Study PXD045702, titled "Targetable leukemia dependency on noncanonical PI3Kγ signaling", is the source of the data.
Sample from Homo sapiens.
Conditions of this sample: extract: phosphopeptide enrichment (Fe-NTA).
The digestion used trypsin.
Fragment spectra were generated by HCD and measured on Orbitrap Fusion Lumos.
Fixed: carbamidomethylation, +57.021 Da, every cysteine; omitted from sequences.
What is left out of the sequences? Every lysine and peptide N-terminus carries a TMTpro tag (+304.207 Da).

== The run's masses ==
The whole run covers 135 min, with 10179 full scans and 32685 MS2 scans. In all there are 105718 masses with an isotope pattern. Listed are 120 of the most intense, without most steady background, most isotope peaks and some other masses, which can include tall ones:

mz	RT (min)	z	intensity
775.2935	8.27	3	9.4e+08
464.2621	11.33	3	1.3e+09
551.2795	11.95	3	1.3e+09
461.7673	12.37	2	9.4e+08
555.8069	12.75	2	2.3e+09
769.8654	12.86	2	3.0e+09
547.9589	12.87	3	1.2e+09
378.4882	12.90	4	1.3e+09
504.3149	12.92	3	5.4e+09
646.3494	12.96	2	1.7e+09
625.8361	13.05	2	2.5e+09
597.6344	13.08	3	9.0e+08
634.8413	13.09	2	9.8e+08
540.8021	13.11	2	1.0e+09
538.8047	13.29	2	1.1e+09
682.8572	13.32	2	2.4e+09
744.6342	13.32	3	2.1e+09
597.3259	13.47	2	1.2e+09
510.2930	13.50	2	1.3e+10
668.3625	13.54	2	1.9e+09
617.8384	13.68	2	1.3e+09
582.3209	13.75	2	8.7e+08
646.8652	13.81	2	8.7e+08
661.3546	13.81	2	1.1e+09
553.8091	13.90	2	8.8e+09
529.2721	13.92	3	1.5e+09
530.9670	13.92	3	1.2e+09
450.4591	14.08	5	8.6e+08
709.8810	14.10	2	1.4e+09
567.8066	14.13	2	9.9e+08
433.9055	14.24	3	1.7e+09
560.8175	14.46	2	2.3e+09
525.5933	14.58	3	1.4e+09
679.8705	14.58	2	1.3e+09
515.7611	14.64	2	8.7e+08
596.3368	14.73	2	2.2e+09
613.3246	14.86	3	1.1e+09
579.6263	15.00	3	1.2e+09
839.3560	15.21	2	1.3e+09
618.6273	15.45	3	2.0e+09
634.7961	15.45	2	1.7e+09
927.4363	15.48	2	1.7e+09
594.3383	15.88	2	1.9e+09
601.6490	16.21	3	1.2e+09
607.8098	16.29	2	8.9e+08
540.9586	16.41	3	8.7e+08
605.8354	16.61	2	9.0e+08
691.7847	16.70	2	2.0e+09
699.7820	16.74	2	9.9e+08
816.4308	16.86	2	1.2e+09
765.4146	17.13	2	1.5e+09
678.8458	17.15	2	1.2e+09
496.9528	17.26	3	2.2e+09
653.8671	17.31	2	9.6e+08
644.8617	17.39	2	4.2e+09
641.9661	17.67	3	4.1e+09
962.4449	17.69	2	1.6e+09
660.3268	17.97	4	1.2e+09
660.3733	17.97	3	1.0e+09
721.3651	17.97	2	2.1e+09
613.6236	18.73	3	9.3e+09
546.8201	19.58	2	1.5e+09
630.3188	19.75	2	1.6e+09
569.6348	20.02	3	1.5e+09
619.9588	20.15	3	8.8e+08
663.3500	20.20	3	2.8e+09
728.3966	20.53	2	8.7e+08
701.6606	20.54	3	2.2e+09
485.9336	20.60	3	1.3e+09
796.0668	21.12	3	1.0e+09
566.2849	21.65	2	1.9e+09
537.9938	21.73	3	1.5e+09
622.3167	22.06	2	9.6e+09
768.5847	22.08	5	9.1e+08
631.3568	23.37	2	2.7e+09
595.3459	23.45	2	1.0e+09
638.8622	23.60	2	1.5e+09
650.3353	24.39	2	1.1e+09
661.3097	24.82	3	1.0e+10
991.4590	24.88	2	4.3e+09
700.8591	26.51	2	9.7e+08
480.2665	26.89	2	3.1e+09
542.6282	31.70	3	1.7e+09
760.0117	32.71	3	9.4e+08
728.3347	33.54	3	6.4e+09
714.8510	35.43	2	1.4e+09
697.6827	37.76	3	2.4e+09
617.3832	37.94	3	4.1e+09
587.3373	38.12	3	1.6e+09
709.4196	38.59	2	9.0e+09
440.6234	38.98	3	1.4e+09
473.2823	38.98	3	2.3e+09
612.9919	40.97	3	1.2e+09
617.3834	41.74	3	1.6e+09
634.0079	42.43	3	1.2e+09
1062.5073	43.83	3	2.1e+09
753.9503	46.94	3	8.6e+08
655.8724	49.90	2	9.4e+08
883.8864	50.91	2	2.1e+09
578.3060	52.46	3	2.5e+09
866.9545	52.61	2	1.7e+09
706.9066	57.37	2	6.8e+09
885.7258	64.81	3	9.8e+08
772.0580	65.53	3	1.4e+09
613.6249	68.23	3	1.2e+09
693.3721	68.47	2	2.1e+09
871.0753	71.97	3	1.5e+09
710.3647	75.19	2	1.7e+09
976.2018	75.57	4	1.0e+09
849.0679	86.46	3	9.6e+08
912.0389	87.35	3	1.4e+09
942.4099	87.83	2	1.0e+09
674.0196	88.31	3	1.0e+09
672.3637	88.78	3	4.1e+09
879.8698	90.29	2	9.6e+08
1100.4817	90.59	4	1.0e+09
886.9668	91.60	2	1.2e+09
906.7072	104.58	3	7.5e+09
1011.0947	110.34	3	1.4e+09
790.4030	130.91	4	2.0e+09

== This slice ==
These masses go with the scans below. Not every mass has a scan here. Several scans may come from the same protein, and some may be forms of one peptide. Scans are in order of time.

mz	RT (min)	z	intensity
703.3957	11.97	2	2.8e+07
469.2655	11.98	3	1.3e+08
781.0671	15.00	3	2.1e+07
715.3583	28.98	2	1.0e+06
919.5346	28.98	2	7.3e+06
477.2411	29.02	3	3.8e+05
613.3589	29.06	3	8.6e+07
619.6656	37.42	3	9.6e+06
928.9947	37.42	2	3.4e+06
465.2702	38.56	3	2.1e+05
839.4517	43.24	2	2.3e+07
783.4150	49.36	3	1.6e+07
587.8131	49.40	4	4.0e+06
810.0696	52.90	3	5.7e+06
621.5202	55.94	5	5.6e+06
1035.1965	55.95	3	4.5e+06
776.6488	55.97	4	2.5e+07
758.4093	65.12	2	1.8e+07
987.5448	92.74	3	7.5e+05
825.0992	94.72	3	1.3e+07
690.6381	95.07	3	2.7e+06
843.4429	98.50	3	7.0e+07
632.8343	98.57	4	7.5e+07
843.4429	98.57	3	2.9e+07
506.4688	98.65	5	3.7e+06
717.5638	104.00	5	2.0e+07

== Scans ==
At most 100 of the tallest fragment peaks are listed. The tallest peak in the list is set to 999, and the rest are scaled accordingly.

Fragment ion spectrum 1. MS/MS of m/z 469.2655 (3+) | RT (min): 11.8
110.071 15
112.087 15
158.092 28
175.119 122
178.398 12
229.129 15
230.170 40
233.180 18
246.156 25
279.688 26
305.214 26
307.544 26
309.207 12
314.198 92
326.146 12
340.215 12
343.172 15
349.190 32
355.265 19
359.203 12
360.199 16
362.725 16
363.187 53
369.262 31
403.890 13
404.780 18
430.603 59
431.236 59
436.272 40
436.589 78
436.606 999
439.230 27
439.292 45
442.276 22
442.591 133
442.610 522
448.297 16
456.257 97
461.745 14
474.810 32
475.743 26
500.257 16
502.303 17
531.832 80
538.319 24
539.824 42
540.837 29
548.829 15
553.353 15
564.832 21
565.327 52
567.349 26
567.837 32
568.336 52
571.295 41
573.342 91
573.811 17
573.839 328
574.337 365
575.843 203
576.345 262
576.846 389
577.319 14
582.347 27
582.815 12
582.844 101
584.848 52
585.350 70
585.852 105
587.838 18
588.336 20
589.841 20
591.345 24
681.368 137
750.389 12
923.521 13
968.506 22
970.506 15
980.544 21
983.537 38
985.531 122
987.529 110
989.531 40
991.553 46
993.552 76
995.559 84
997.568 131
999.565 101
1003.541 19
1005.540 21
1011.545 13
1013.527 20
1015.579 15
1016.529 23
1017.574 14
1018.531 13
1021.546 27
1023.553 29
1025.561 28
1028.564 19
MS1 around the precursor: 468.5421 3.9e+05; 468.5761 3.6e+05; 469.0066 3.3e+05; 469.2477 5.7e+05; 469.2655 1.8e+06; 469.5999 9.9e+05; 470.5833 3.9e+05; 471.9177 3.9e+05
Ion assignments:
y1	175.119
y2	246.156
y3	360.199
y4	431.236
b1 2+	369.262
b2 2+	404.780
y1-NH3	158.092
y2-NH3	229.129
y3-NH3	343.172
y5-H3PO4	500.257
y6-H3PO4	571.295
b3-H3PO4 2+	439.292
b4-H3PO4 2+	474.810
b5-H3PO4 2+	531.832
b6-H3PO4 2+	567.349
prec-H3PO4 3+	436.606
imm. R-NH3	112.087
cleaved tag	305.214
Proposed peptide: KAS[+79.9663]ANAR (prob. 99%)

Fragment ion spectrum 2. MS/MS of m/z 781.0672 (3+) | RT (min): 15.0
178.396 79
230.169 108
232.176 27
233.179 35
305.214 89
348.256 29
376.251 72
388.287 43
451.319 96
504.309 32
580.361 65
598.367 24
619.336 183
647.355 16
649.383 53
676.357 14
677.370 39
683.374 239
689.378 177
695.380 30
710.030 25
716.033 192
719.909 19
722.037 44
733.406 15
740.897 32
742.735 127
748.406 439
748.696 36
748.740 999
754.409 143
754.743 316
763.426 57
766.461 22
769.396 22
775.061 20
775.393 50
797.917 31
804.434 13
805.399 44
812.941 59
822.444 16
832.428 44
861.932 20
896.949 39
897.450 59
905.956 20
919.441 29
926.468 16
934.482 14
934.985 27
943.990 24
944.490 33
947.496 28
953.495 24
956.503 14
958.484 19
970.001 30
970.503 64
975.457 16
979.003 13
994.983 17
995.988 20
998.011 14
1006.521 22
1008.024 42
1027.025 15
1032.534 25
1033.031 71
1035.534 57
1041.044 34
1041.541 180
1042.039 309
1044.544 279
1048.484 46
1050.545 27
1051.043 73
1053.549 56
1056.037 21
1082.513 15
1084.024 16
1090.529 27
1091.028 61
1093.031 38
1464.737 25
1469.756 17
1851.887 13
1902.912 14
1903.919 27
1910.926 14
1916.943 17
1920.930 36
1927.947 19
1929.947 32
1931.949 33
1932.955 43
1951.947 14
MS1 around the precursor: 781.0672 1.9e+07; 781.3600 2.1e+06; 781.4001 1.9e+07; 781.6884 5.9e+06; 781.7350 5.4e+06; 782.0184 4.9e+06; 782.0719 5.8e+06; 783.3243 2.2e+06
Ion assignments:
y1	451.319
y2	580.361
y5 2+	647.355
y9 2+	861.932
b1	376.251
b2	504.309
b3	619.336
b4	676.357
b5	805.399
b6	919.441
b7	1048.484
b8 2+	740.897
b9 2+	797.917
y3-H3PO4	649.383
y4-H3PO4	763.426
y5-H3PO4 2+	598.367
y7-H3PO4 2+	719.909
y9-H3PO4 2+	812.941
y11-H3PO4 2+	934.482
b10-H3PO4 2+	832.428
b11-H3PO4 2+	896.949
a1	348.256
prec-H3PO4 3+	748.406
prec-H2O 3+	775.061
prec-NH3 3+	775.393
cleaved tag	305.214
prec-H3PO4 3+ M+1	748.740
b11-H3PO4 2+ M+1	897.450
y11-H3PO4 2+ M+1	934.985
Proposed peptide: AQDGENEKNS[+79.9663]EK (prob. 99%)

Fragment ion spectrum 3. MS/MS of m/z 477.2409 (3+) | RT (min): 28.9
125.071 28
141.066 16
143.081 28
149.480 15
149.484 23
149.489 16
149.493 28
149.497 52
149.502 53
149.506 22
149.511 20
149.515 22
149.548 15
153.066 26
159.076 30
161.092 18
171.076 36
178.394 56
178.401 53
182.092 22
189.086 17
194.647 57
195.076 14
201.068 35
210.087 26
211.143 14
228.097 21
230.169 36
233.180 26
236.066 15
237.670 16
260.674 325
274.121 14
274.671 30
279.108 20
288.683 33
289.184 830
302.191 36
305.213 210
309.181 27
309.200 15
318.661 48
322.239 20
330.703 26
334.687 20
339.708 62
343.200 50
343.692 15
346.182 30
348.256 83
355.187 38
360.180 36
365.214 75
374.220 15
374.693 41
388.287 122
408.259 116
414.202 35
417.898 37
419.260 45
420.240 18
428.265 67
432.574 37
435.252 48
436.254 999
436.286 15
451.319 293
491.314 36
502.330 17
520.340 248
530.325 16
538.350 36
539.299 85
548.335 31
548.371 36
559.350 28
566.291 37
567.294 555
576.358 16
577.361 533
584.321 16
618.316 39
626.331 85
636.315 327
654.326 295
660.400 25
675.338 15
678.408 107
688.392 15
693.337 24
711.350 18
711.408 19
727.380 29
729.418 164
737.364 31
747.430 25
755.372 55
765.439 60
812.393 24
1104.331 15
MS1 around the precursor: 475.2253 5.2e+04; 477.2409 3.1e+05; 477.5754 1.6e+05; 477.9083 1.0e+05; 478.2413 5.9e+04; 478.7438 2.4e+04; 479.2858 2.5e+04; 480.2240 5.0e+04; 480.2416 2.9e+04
Ion assignments:
y1	451.319
y2	618.316
y3	675.338
b1	436.254
b2	567.294
b3	654.326
b4	755.372
b5	812.393
y2-H3PO4	520.340
y2-H3PO4 2+	260.674
y3-H3PO4	577.361
y3-H3PO4 2+	289.184
y4-H3PO4	678.408
y4-H3PO4 2+	339.708
y5-H3PO4	765.439
b3-H2O	636.315
b4-H2O	737.364
a1	408.259
a2	539.299
a3	626.331
a4	727.380
internal TG-H2O	141.066
internal TG	159.076
internal ST-CO	161.092
internal ST-H2O	171.076
internal ST	189.086
cleaved tag	305.213
Proposed peptide: MMSTGS[+79.9663]K (prob. 99%)

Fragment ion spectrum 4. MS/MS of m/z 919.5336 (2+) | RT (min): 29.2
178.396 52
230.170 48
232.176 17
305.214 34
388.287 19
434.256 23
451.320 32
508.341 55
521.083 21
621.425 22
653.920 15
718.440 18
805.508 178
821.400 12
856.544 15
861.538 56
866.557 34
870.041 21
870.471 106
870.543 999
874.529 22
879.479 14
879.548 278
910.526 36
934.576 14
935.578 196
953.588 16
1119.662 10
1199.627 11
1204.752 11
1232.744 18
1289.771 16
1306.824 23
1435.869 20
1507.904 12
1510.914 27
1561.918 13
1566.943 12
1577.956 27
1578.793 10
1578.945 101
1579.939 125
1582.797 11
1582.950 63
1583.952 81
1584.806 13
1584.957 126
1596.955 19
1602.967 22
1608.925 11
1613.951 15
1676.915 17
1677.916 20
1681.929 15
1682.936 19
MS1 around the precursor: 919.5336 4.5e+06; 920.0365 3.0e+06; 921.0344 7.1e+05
Ion assignments:
y1	451.320
y2	508.341
y3	621.425
y5	805.508
b1	434.256
b2	866.557
y6-H3PO4	874.529
y7-H3PO4	1306.824
y7-H3PO4 2+	653.920
b3-H3PO4	935.578
b5-H3PO4	1119.662
b5-H2O	1199.627
b6-H3PO4	1232.744
b7-H3PO4	1289.771
prec-H3PO4 2+	870.543
prec-H2O 2+	910.526
cleaved tag	305.214
Proposed peptide: EKS[+79.9663]PSLGK (prob. 98%)

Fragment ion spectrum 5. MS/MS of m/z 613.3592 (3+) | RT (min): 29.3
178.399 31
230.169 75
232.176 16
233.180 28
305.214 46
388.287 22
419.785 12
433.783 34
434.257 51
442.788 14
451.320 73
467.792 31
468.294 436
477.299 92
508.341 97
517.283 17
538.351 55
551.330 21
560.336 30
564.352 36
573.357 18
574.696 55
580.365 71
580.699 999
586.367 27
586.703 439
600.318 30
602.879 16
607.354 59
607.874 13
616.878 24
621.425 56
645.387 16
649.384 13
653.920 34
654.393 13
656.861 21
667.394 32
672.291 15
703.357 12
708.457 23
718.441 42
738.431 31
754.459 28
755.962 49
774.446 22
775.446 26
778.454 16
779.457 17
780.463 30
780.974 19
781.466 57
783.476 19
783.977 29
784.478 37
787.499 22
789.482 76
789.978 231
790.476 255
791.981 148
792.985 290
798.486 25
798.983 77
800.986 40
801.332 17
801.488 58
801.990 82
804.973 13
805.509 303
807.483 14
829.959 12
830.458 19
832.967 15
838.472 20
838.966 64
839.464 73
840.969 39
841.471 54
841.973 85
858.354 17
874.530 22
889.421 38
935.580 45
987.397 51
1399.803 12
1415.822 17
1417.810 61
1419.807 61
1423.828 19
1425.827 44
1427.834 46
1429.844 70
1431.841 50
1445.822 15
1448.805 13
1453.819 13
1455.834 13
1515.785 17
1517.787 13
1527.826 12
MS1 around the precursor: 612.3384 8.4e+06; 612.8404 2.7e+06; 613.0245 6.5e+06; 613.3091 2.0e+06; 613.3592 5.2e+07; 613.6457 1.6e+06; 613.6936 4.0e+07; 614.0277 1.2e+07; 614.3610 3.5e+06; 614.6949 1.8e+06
The same neutral mass as scan 4, at another charge and at about the same time. The peaks in common include scan 4's b1, y1, y2, y3 and y5.
Ion assignments:
y1	451.320
y2	508.341
y3	621.425
y4	708.457
y5	805.509
b1	434.257
b2 2+	433.783
b3 2+	517.283
y5-H2O	787.499
y6-H3PO4	874.530
y7-H3PO4 2+	653.920
b3-H3PO4	935.580
b3-H3PO4 2+	468.294
b5-H3PO4 2+	560.336
b5-H2O 2+	600.318
b6-H3PO4 2+	616.878
b6-H2O 2+	656.861
b7-H3PO4 2+	645.387
prec-H3PO4 3+	580.699
prec-H2O 3+	607.354
cleaved tag	305.214
Proposed peptide: EKS[+79.9663]PSLGK (prob. 99%)

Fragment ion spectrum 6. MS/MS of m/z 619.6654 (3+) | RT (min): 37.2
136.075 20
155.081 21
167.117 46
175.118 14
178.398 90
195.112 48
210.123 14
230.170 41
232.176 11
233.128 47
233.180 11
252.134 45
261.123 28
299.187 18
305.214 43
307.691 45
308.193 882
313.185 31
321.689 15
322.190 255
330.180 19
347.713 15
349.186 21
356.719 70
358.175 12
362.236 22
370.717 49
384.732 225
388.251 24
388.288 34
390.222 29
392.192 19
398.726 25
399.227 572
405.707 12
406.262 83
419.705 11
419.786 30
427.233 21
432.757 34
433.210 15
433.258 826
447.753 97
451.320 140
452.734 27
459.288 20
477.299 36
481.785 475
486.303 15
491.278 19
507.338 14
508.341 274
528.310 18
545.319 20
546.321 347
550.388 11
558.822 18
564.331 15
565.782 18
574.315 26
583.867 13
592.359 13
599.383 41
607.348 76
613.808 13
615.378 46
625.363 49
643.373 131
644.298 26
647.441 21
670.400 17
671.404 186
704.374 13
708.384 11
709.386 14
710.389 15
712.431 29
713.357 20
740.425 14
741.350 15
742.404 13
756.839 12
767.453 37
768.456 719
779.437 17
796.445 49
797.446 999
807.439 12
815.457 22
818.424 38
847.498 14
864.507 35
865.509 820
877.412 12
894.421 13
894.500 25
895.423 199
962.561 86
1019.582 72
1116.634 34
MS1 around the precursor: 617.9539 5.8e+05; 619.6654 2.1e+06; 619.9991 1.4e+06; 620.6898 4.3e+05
Ion assignments:
y1	451.320
y2	508.341
y3	671.404
y4	768.456
y4 2+	384.732
y5	865.509
y5 2+	433.258
y6	962.561
y6 2+	481.785
y7	1019.582
y8	1116.634
y8 2+	558.822
y9 2+	607.348
b1	406.262
b2	477.299
b3	644.298
b4	741.350
b6	895.423
b2-H2O	459.288
b3-H3PO4	546.321
b4-H3PO4	643.373
b5-H3PO4	740.425
b6-H3PO4	797.446
b6-H2O	877.412
b7-H3PO4	894.500
a4	713.357
internal PG	155.081
internal PP-CO	167.117
internal PP	195.112
internal PY-CO	233.128
internal PPG	252.134
internal PY	261.123
internal PPGP	349.186
internal PPY	358.175
imm. Y	136.075
cleaved tag	305.214
Proposed peptide: TAS[+79.9663]PPGPPPYGK (prob. 99%)

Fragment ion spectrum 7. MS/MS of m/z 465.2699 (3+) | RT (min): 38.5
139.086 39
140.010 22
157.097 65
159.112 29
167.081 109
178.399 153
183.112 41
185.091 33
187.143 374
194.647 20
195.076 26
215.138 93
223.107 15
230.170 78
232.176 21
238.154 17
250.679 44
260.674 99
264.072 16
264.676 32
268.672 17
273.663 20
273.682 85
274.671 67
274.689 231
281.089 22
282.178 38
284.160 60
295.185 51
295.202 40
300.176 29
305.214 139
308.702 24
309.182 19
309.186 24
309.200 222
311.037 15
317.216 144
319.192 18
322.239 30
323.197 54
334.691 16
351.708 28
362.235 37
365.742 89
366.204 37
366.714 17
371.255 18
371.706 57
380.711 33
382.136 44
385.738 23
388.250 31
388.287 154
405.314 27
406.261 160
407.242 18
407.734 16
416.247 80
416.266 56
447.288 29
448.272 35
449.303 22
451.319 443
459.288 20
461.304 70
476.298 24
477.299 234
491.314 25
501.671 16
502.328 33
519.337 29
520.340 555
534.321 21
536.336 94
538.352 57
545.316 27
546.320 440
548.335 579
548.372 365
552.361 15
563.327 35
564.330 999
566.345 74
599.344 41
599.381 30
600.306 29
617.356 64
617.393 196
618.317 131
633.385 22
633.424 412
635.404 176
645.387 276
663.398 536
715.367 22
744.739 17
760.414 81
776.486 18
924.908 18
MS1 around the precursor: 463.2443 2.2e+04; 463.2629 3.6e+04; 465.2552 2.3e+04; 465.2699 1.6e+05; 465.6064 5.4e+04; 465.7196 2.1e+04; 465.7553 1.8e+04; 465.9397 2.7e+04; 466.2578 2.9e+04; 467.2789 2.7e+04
Ion assignments:
y1	451.319
y2	618.317
y3 2+	366.204
b1	406.261
b2	477.299
b3	564.330
b4	663.398
b5	776.486
y2-H3PO4	520.340
y2-H2O	600.306
y2-H3PO4 2+	260.674
y3-H3PO4	633.424
y3-H3PO4 2+	317.216
b2-H2O	459.288
b3-H2O	546.320
b4-H2O	645.387
a2	449.303
a3	536.336
a4	635.404
internal LS[+79.9663]	281.089
cleaved tag	305.214
Proposed peptide: TASVLS[+79.9663]K (prob. 99%)

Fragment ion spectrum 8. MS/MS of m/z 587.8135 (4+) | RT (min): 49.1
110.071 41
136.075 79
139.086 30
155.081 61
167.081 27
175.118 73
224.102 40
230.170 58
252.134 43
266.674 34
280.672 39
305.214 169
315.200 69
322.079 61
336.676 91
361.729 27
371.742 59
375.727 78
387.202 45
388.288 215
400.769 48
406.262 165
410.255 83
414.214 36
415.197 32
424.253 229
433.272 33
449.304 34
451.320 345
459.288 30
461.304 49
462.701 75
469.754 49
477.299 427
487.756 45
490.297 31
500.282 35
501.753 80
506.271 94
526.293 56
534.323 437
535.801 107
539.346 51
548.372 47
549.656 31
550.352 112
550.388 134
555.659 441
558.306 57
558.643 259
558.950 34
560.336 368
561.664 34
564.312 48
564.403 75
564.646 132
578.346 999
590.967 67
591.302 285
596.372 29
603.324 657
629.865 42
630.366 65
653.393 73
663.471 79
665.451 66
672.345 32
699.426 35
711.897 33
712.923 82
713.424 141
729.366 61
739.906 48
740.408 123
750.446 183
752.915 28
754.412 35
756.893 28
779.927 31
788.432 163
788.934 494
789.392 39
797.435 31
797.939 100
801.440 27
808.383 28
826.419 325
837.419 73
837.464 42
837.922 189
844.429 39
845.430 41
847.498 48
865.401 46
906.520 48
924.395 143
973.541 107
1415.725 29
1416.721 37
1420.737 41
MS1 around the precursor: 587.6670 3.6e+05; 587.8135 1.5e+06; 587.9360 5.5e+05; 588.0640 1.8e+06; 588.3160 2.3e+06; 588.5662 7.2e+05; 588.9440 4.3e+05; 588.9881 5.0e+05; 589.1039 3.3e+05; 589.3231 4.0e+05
Ion assignments:
y1	175.118
y4	506.271
y5	603.324
y8	924.395
y8 2+	462.701
y12 2+	837.419
y13 3+	590.967
b1	406.262
b2	477.299
b3	578.346
b8 2+	712.923
y6-H3PO4	672.345
y6-H3PO4 2+	336.676
y7-H3PO4	729.366
y8-H3PO4	826.419
y9-H3PO4 2+	629.865
y11-H3PO4 2+	739.906
y12-H3PO4 2+	788.432
b2-H2O	459.288
b3-H2O	560.336
a2	449.304
a3	550.352
internal PPG	252.134
internal PGS[+79.9663]	322.079
internal PPGY	415.197
internal GYK	653.393
internal PGYK	750.446
internal PPGYK	847.498
imm. Y	136.075
cleaved tag	305.214
b8 2+ M+1	713.424
Proposed peptide: TATPPGYKPGS[+79.9663]PPSFR (prob. 99%)

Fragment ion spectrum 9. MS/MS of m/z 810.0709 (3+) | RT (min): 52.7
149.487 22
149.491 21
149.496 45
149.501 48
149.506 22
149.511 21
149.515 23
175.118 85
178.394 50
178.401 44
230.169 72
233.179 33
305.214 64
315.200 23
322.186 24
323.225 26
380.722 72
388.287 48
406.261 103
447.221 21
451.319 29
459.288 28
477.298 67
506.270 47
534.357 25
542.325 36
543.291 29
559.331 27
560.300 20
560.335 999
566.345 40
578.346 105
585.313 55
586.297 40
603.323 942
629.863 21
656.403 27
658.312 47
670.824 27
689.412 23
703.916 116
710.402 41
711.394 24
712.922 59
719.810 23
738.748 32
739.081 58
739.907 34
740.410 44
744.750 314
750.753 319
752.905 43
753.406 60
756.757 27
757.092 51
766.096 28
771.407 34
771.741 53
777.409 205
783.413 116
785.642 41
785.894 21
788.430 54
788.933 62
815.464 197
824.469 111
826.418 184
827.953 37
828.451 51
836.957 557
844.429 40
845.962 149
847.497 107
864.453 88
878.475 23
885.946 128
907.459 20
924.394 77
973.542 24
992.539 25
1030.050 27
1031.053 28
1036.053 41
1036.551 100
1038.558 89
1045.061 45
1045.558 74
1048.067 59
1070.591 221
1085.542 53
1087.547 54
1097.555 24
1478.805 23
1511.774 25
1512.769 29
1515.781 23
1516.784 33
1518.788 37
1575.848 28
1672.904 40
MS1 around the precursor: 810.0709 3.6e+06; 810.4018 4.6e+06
Compared with scan 8, the neutral mass is about 79.97 Da heavier. Recurring here: scan 8's b1, b2, y1, y4, y5 and y8. Moved by the same mass, divided by the ion's charge: scan 8's b3 to 658.312, b8 2+ to 752.905.
Ion assignments:
y1	175.118
y2	322.186
y4	506.270
y5	603.323
y8	924.394
y13 2+	885.946
b1	406.261
b2	477.298
b3	658.312
b8 2+	752.905
y5-H2O	585.313
y5-NH3	586.297
y8-H3PO4	826.418
y9-H3PO4 2+	629.863
y10-H3PO4 2+	711.394
y11-H3PO4	1478.805
y11-H3PO4 2+	739.907
y12-H3PO4	1575.848
y12-H3PO4 2+	788.430
y13-H3PO4	1672.904
y13-H3PO4 2+	836.957
b2-H2O	459.288
b3-H3PO4	560.335
b8-H3PO4 2+	703.916
b11-H3PO4 2+	864.453
prec-H3PO4 3+	777.409
internal PPGYK	847.497
cleaved tag	305.214
y11-H3PO4 2+ M+1	740.410
b8 2+ M+1	753.406
y12-H3PO4 2+ M+1	788.933
Proposed peptide: TAT[+79.9663]PPGYKPGS[+79.9663]PPSFR (prob. 99%)

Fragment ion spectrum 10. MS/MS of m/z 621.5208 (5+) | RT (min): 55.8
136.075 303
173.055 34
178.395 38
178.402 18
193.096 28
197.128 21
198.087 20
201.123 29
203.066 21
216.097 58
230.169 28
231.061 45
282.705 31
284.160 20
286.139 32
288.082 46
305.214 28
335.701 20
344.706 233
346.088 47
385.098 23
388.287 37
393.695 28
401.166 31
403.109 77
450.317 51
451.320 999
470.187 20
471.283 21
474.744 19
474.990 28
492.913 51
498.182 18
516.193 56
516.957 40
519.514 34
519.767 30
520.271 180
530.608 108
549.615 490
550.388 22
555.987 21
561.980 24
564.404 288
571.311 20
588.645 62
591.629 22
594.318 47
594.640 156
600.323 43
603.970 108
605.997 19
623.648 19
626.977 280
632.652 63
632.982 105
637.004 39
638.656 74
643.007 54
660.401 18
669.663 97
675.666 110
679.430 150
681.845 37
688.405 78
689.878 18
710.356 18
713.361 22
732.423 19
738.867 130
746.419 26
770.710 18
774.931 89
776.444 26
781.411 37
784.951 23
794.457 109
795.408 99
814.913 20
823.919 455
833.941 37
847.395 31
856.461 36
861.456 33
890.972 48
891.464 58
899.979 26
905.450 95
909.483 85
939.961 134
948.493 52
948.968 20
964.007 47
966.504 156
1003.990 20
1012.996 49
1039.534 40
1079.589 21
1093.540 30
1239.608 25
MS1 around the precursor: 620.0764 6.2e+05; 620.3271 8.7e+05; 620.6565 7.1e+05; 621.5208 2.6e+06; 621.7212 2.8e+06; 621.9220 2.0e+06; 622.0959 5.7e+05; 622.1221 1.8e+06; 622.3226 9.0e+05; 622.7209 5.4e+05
Ion assignments:
y1	451.320
y2	564.404
y2 2+	282.705
y3	679.430
y4	794.457
y5	909.483
y6	966.504
y7	1079.589
b4 2+	393.695
b6	1039.534
b6 2+	520.271
b9 2+	681.845
b10 2+	710.356
b11 2+	738.867
b11 3+	492.913
b12 2+	795.408
b12 3+	530.608
b13 2+	823.919
b13 3+	549.615
b14 2+	905.450
b14 3+	603.970
b15 2+	948.968
b15 3+	632.982
b16 2+	1012.996
b16 3+	675.666
b17 3+	713.361
b19 3+	770.710
b21 3+	847.395
y4-H2O	776.444
y6-H2O	948.493
y13-H2O 2+	833.941
b4-H3PO4	688.405
b4-H3PO4 2+	344.706
b6-H3PO4 2+	471.283
b11-H3PO4 2+	689.878
b12-H3PO4 2+	746.419
b13-H3PO4 2+	774.931
b13-H2O 2+	814.913
b14-H3PO4 2+	856.461
b15-H3PO4 2+	899.979
b15-H2O 2+	939.961
b16-H3PO4 2+	964.007
b16-H2O 2+	1003.990
internal GD	173.055
internal SQ-H2O	198.087
internal DD-CO	203.066
internal SQ	216.097
internal DD	231.061
internal LGD	286.139
internal GDD	288.082
internal DDD	346.088
internal LGDD	401.166
internal GDDD	403.109
imm. Y	136.075
cleaved tag	305.214
Proposed peptide: RGTS[+79.9663]PRPPEGGLGYSQLGDDDLK (prob. 95%); or RGT[+79.9663]SPRPPEGGLGYSQLGDDDLK (prob. 5%)
Localization is not certain.

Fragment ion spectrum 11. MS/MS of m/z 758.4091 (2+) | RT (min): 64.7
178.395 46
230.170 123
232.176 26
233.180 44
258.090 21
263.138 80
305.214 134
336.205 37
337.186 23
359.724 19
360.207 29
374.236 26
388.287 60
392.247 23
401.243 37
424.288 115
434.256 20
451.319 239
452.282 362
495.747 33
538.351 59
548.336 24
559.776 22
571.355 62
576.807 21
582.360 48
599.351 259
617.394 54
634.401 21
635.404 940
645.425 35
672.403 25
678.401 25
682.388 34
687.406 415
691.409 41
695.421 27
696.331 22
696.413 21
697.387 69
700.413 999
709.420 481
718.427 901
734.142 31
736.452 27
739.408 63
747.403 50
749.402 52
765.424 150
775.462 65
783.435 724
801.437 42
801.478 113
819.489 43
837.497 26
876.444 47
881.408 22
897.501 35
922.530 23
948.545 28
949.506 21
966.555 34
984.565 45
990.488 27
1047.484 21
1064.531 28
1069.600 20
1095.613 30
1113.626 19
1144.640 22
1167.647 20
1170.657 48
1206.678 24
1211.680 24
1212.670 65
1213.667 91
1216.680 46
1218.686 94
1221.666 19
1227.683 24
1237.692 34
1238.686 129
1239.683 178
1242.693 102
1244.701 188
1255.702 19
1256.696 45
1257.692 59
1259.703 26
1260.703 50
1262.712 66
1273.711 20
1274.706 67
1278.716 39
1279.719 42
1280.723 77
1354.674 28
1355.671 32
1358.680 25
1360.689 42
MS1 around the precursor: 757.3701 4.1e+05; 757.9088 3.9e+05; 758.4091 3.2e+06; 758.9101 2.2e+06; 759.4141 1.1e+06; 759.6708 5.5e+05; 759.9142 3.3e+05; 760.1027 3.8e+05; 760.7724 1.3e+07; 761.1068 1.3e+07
Ion assignments:
y1	451.319
y2	538.351
y3	635.404
y6	1064.531
b1	452.282
b2	599.351
b4	881.408
y3-H2O	617.394
y4-H3PO4 2+	359.724
y5-H3PO4	819.489
y6-H3PO4	966.555
b3-H2O	682.388
b4-H3PO4	783.435
b6-H2O	1047.484
a1	424.288
a2	571.355
a3	672.403
prec-H3PO4 2+	709.420
prec-H2O 2+	749.402
cleaved tag	305.214
Proposed peptide: FFTT[+79.9663]PSK (prob. 60%); or FFT[+79.9663]TPSK (prob. 35%)
Localization is not certain.

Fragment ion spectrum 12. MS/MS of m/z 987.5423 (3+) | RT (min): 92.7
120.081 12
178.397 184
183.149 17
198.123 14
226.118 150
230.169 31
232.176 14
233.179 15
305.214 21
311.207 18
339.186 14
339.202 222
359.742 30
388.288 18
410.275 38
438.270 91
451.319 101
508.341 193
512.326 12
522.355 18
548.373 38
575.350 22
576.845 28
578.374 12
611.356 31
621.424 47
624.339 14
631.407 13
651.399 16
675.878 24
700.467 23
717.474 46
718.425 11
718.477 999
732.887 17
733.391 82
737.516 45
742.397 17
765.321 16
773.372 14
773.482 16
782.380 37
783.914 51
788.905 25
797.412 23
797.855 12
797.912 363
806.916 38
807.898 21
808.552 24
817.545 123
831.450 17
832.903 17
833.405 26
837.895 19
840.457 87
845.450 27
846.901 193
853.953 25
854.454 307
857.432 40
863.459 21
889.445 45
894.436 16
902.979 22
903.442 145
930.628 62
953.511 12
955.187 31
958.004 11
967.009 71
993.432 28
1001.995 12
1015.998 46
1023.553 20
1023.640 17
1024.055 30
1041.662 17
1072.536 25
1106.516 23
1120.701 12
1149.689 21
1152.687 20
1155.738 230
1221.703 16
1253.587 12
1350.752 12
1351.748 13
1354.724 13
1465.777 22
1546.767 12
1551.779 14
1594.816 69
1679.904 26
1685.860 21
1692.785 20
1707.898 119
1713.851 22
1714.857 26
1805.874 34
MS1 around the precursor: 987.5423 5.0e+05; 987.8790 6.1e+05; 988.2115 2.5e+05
Ion assignments:
y1	451.319
y2	508.341
y3	621.424
y4	718.477
y4 2+	359.742
y5	817.545
y6	930.628
y8	1155.738
y8 2+	578.374
b1	737.516
b2	808.552
b4	1023.640
b4 2+	512.326
b5	1152.687
b5 2+	576.845
b8 2+	782.380
b9	1692.785
b9 2+	846.901
b10	1805.874
b10 2+	903.442
b12 2+	1015.998
b13 2+	1072.536
y4-H2O	700.467
y7-NH3	1041.662
b6-H3PO4	1221.703
b6-H3PO4 2+	611.356
b7-H3PO4	1350.752
b7-H3PO4 2+	675.878
b8-H3PO4	1465.777
b8-H3PO4 2+	733.391
b8-H2O 2+	773.372
b9-H3PO4	1594.816
b9-H3PO4 2+	797.912
b9-H2O 2+	837.895
b10-H3PO4	1707.898
b10-H3PO4 2+	854.454
b10-H2O 2+	894.436
b11-H3PO4 2+	902.979
b12-H3PO4 2+	967.009
b13-H3PO4 2+	1023.553
internal PQ-CO	198.123
internal PQ	226.118
internal IPQ	339.202
internal PQLV	438.270
cleaved tag	305.214
b13-H3PO4 2+ M+1	1024.055
b7-H3PO4 M+1	1351.748
Proposed peptide: KATNES[+79.9663]EDEIPQLVPIGK (prob. 99%)

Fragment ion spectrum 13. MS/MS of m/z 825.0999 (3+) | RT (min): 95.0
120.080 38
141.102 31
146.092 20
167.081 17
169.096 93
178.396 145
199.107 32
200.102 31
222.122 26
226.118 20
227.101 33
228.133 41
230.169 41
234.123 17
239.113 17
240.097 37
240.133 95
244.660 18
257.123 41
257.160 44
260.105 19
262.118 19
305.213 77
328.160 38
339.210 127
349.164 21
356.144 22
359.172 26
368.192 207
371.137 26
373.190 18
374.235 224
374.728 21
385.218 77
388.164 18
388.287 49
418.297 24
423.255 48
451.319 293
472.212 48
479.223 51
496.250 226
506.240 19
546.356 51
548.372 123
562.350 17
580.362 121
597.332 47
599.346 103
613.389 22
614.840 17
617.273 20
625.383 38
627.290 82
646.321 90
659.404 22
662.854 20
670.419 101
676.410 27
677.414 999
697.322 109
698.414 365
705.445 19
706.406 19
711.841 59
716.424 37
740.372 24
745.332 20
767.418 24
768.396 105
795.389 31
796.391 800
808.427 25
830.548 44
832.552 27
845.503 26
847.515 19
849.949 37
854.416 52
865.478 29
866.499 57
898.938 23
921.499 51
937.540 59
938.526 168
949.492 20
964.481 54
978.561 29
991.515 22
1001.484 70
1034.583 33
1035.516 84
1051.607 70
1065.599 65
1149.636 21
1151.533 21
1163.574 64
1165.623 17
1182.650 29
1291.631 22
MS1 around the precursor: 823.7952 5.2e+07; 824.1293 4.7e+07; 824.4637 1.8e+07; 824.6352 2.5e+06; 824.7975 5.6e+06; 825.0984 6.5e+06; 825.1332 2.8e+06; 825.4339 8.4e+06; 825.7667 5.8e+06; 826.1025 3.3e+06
Ion assignments:
y1	451.319
y2	580.362
y3	677.414
y3 2+	339.210
y5	938.526
y6	1051.607
y7	1182.650
b1	472.212
b3	697.322
b4	796.391
b6	964.481
b7	1035.516
b8	1163.574
b9	1291.631
y2-H2O	562.350
y3-H2O	659.404
y5-NH3	921.499
y6-NH3	1034.583
y7-NH3	1165.623
b3-H3PO4	599.346
b4-H3PO4	698.414
b6-H3PO4	866.499
b7-H3PO4	937.540
b8-H3PO4	1065.599
a4	768.396
internal PA-CO	141.102
internal PA	169.096
internal PE-CO	199.107
internal AQ	200.102
internal PQ	226.118
internal PE	227.101
internal QV	228.133
internal NF-CO	234.123
internal PAA	240.133
internal QQ	257.123
internal QM	260.105
internal NF	262.118
internal AQQ	328.160
internal MLN	359.172
internal PAAQ	368.192
internal QML	373.190
internal QQM	388.164
internal PAAQQ	496.250
internal MLNF	506.240
internal PAAQQM	627.290
imm. F	120.080
cleaved tag	305.213
Proposed peptide: S[+79.9663]PQVPAAQQMLNFPEK (prob. 99%)

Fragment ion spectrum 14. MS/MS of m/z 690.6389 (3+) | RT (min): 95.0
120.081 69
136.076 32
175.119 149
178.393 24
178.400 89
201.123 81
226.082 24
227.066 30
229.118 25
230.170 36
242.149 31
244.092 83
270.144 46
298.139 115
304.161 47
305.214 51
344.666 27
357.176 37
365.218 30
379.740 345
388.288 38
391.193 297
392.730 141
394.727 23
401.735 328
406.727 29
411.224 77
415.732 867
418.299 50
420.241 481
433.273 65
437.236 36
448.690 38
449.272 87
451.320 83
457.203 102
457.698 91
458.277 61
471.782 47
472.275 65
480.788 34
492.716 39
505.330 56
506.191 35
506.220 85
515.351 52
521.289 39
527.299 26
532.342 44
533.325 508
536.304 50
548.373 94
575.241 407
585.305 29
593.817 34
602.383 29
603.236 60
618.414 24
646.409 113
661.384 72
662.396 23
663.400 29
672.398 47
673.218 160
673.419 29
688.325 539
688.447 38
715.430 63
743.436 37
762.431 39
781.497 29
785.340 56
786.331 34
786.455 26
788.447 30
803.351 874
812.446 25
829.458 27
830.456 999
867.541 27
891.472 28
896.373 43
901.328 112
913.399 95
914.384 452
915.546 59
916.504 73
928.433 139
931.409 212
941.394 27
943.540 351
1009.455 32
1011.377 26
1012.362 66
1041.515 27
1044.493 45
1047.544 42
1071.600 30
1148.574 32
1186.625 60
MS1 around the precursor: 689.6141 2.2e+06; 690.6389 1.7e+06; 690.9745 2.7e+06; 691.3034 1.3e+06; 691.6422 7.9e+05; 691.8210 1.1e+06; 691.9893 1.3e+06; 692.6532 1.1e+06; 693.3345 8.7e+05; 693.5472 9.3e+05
Ion assignments:
y1	175.119
y2	304.161
y3	391.193
y4	506.220
y5	673.218
y7	901.328
b1	420.241
b2	533.325
b3	646.409
b5	928.433
b6	1041.515
y5-H3PO4	575.241
y6-H3PO4	688.325
y6-H3PO4 2+	344.666
y7-H3PO4	803.351
y8-H3PO4	931.409
y8-H2O	1011.377
y8-NH3	1012.362
y8-H2O 2+	506.191
y9-H3PO4	1044.493
b4-H3PO4	715.430
b5-H3PO4	830.456
b6-H3PO4	943.540
b7-H3PO4	1071.600
b8-H3PO4	1186.625
a2	505.330
a3	618.414
internal DL-CO	201.123
internal DL	229.118
internal LQ	242.149
internal QD	244.092
internal DLQ	357.176
cleaved tag	305.214
Proposed peptide: DLLS[+79.9663]DLQDIS[+79.9663]DSER (prob. 99%)

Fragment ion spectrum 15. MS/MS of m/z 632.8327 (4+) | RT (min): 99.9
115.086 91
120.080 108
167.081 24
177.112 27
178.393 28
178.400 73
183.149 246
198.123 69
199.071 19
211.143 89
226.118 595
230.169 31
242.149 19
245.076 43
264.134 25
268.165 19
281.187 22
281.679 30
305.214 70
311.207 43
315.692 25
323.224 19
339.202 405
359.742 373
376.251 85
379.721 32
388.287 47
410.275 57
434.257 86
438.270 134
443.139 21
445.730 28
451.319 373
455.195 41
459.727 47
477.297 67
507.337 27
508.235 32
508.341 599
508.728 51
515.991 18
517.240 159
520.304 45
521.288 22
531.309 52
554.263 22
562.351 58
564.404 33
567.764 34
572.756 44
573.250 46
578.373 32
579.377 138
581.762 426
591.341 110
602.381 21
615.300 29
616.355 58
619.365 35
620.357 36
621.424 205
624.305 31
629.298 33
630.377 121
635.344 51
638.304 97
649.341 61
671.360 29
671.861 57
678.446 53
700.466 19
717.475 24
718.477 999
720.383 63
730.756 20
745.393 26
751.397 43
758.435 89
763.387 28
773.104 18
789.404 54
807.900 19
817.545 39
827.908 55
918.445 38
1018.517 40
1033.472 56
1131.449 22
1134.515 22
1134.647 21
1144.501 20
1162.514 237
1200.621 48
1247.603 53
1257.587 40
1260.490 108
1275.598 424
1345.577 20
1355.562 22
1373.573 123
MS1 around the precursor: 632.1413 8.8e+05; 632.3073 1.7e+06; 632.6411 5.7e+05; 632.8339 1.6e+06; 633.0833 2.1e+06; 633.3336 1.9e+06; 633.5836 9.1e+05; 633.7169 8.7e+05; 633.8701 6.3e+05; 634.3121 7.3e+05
Relative to scan 12, this peptide measures about 432.30 Da lighter. Recurring here: scan 12's y1, y2, y3, y4, y4 2+, y5 and y8 2+. Shifted by that mass: that scan's b2 to 376.251 (b1 here), b4 to 591.341 (b3 here), b5 to 720.383 (b4 here), b9 to 1260.490 (b8 here), b10 to 1373.573 (b9 here).
Ion assignments:
y1	451.319
y2	508.341
y3	621.424
y4	718.477
y4 2+	359.742
y5	817.545
y8 2+	578.373
b1	376.251
b2	477.297
b3	591.341
b4	720.383
b7	1131.449
b8	1260.490
b9	1373.573
y4-H2O	700.466
b5-H3PO4	789.404
b6-H3PO4	918.445
b7-H3PO4	1033.472
b8-H3PO4	1162.514
b9-H3PO4	1275.598
b9-H2O	1355.562
a9	1345.577
internal IP-CO	183.149
internal PQ-CO	198.123
internal IP	211.143
internal PQ	226.118
internal QL	242.149
internal ED	245.076
internal PIG	268.165
internal IPQ	339.202
internal PQLV	438.270
cleaved tag	305.214
Proposed peptide: ATNES[+79.9663]EDEIPQLVPIGK (prob. 99%)

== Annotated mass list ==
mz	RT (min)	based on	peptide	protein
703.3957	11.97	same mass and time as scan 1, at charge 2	KAS[+79.9663]ANAR	SMARCC1
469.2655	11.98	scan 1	KAS[+79.9663]ANAR	SMARCC1
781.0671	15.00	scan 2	AQDGENEKNS[+79.9663]EK	SMARCC1
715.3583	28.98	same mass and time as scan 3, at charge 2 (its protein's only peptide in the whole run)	MMSTGS[+79.9663]K	CPD (rests on one peptide)
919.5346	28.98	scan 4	EKS[+79.9663]PSLGK	RSL1D1
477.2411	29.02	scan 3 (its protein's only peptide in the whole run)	MMSTGS[+79.9663]K	CPD (rests on one peptide)
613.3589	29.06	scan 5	EKS[+79.9663]PSLGK	RSL1D1
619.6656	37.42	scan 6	TAS[+79.9663]PPGPPPYGK	ATN1
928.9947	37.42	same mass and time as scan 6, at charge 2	TAS[+79.9663]PPGPPPYGK	ATN1
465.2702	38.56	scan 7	TASVLS[+79.9663]K	RSL1D1
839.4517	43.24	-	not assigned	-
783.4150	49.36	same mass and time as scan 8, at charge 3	TATPPGYKPGS[+79.9663]PPSFR	ATN1
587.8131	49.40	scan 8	TATPPGYKPGS[+79.9663]PPSFR	ATN1
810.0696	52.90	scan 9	TAT[+79.9663]PPGYKPGS[+79.9663]PPSFR	ATN1
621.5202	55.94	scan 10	RGTS[+79.9663]PRPPEGGLGYSQLGDDDLK (site uncertain)	CDK11B (or a close relative)
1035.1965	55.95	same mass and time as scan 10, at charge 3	RGTS[+79.9663]PRPPEGGLGYSQLGDDDLK (site uncertain)	CDK11B (or a close relative)
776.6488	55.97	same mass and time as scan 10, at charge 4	RGTS[+79.9663]PRPPEGGLGYSQLGDDDLK (site uncertain)	CDK11B (or a close relative)
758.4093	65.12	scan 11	FFTT[+79.9663]PSK (site uncertain)	RSL1D1
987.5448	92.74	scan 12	KATNES[+79.9663]EDEIPQLVPIGK	RSL1D1
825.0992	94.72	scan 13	S[+79.9663]PQVPAAQQMLNFPEK	SMARCC1
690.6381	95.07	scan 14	DLLS[+79.9663]DLQDIS[+79.9663]DSER	CDK11B (or a close relative)
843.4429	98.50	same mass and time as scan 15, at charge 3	ATNES[+79.9663]EDEIPQLVPIGK	RSL1D1
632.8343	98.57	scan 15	ATNES[+79.9663]EDEIPQLVPIGK	RSL1D1
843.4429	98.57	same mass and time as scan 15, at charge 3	ATNES[+79.9663]EDEIPQLVPIGK	RSL1D1
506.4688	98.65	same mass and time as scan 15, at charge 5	ATNES[+79.9663]EDEIPQLVPIGK	RSL1D1
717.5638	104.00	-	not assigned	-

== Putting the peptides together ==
- Scans 1, 2 and 13: 3 peptides of SWI/SNF complex subunit SMARCC1 (SMARCC1, Q92922). These scans cover residues 317-323, 573-588 and 807-818 of its 1105 residues.
- Scans 4, 5, 7, 11, 12 and 15: 5 peptides of Ribosomal L1 domain-containing protein 1 (RSL1D1, O76021). These scans cover residues 312-318, 356-373, 441-448 and 462-468 of its 490 residues.
- Scans 6, 8 and 9: 2 peptides of Atrophin-1 (ATN1, P54259). These scans cover residues 630-641 and 651-666 of its 1190 residues.
- Scans 10 and 14: 2 peptides of Cyclin-dependent kinase 11B (CDK11B, P21127). These scans cover residues 274-287 and 749-771 of its 795 residues. Each could also come from a close relative.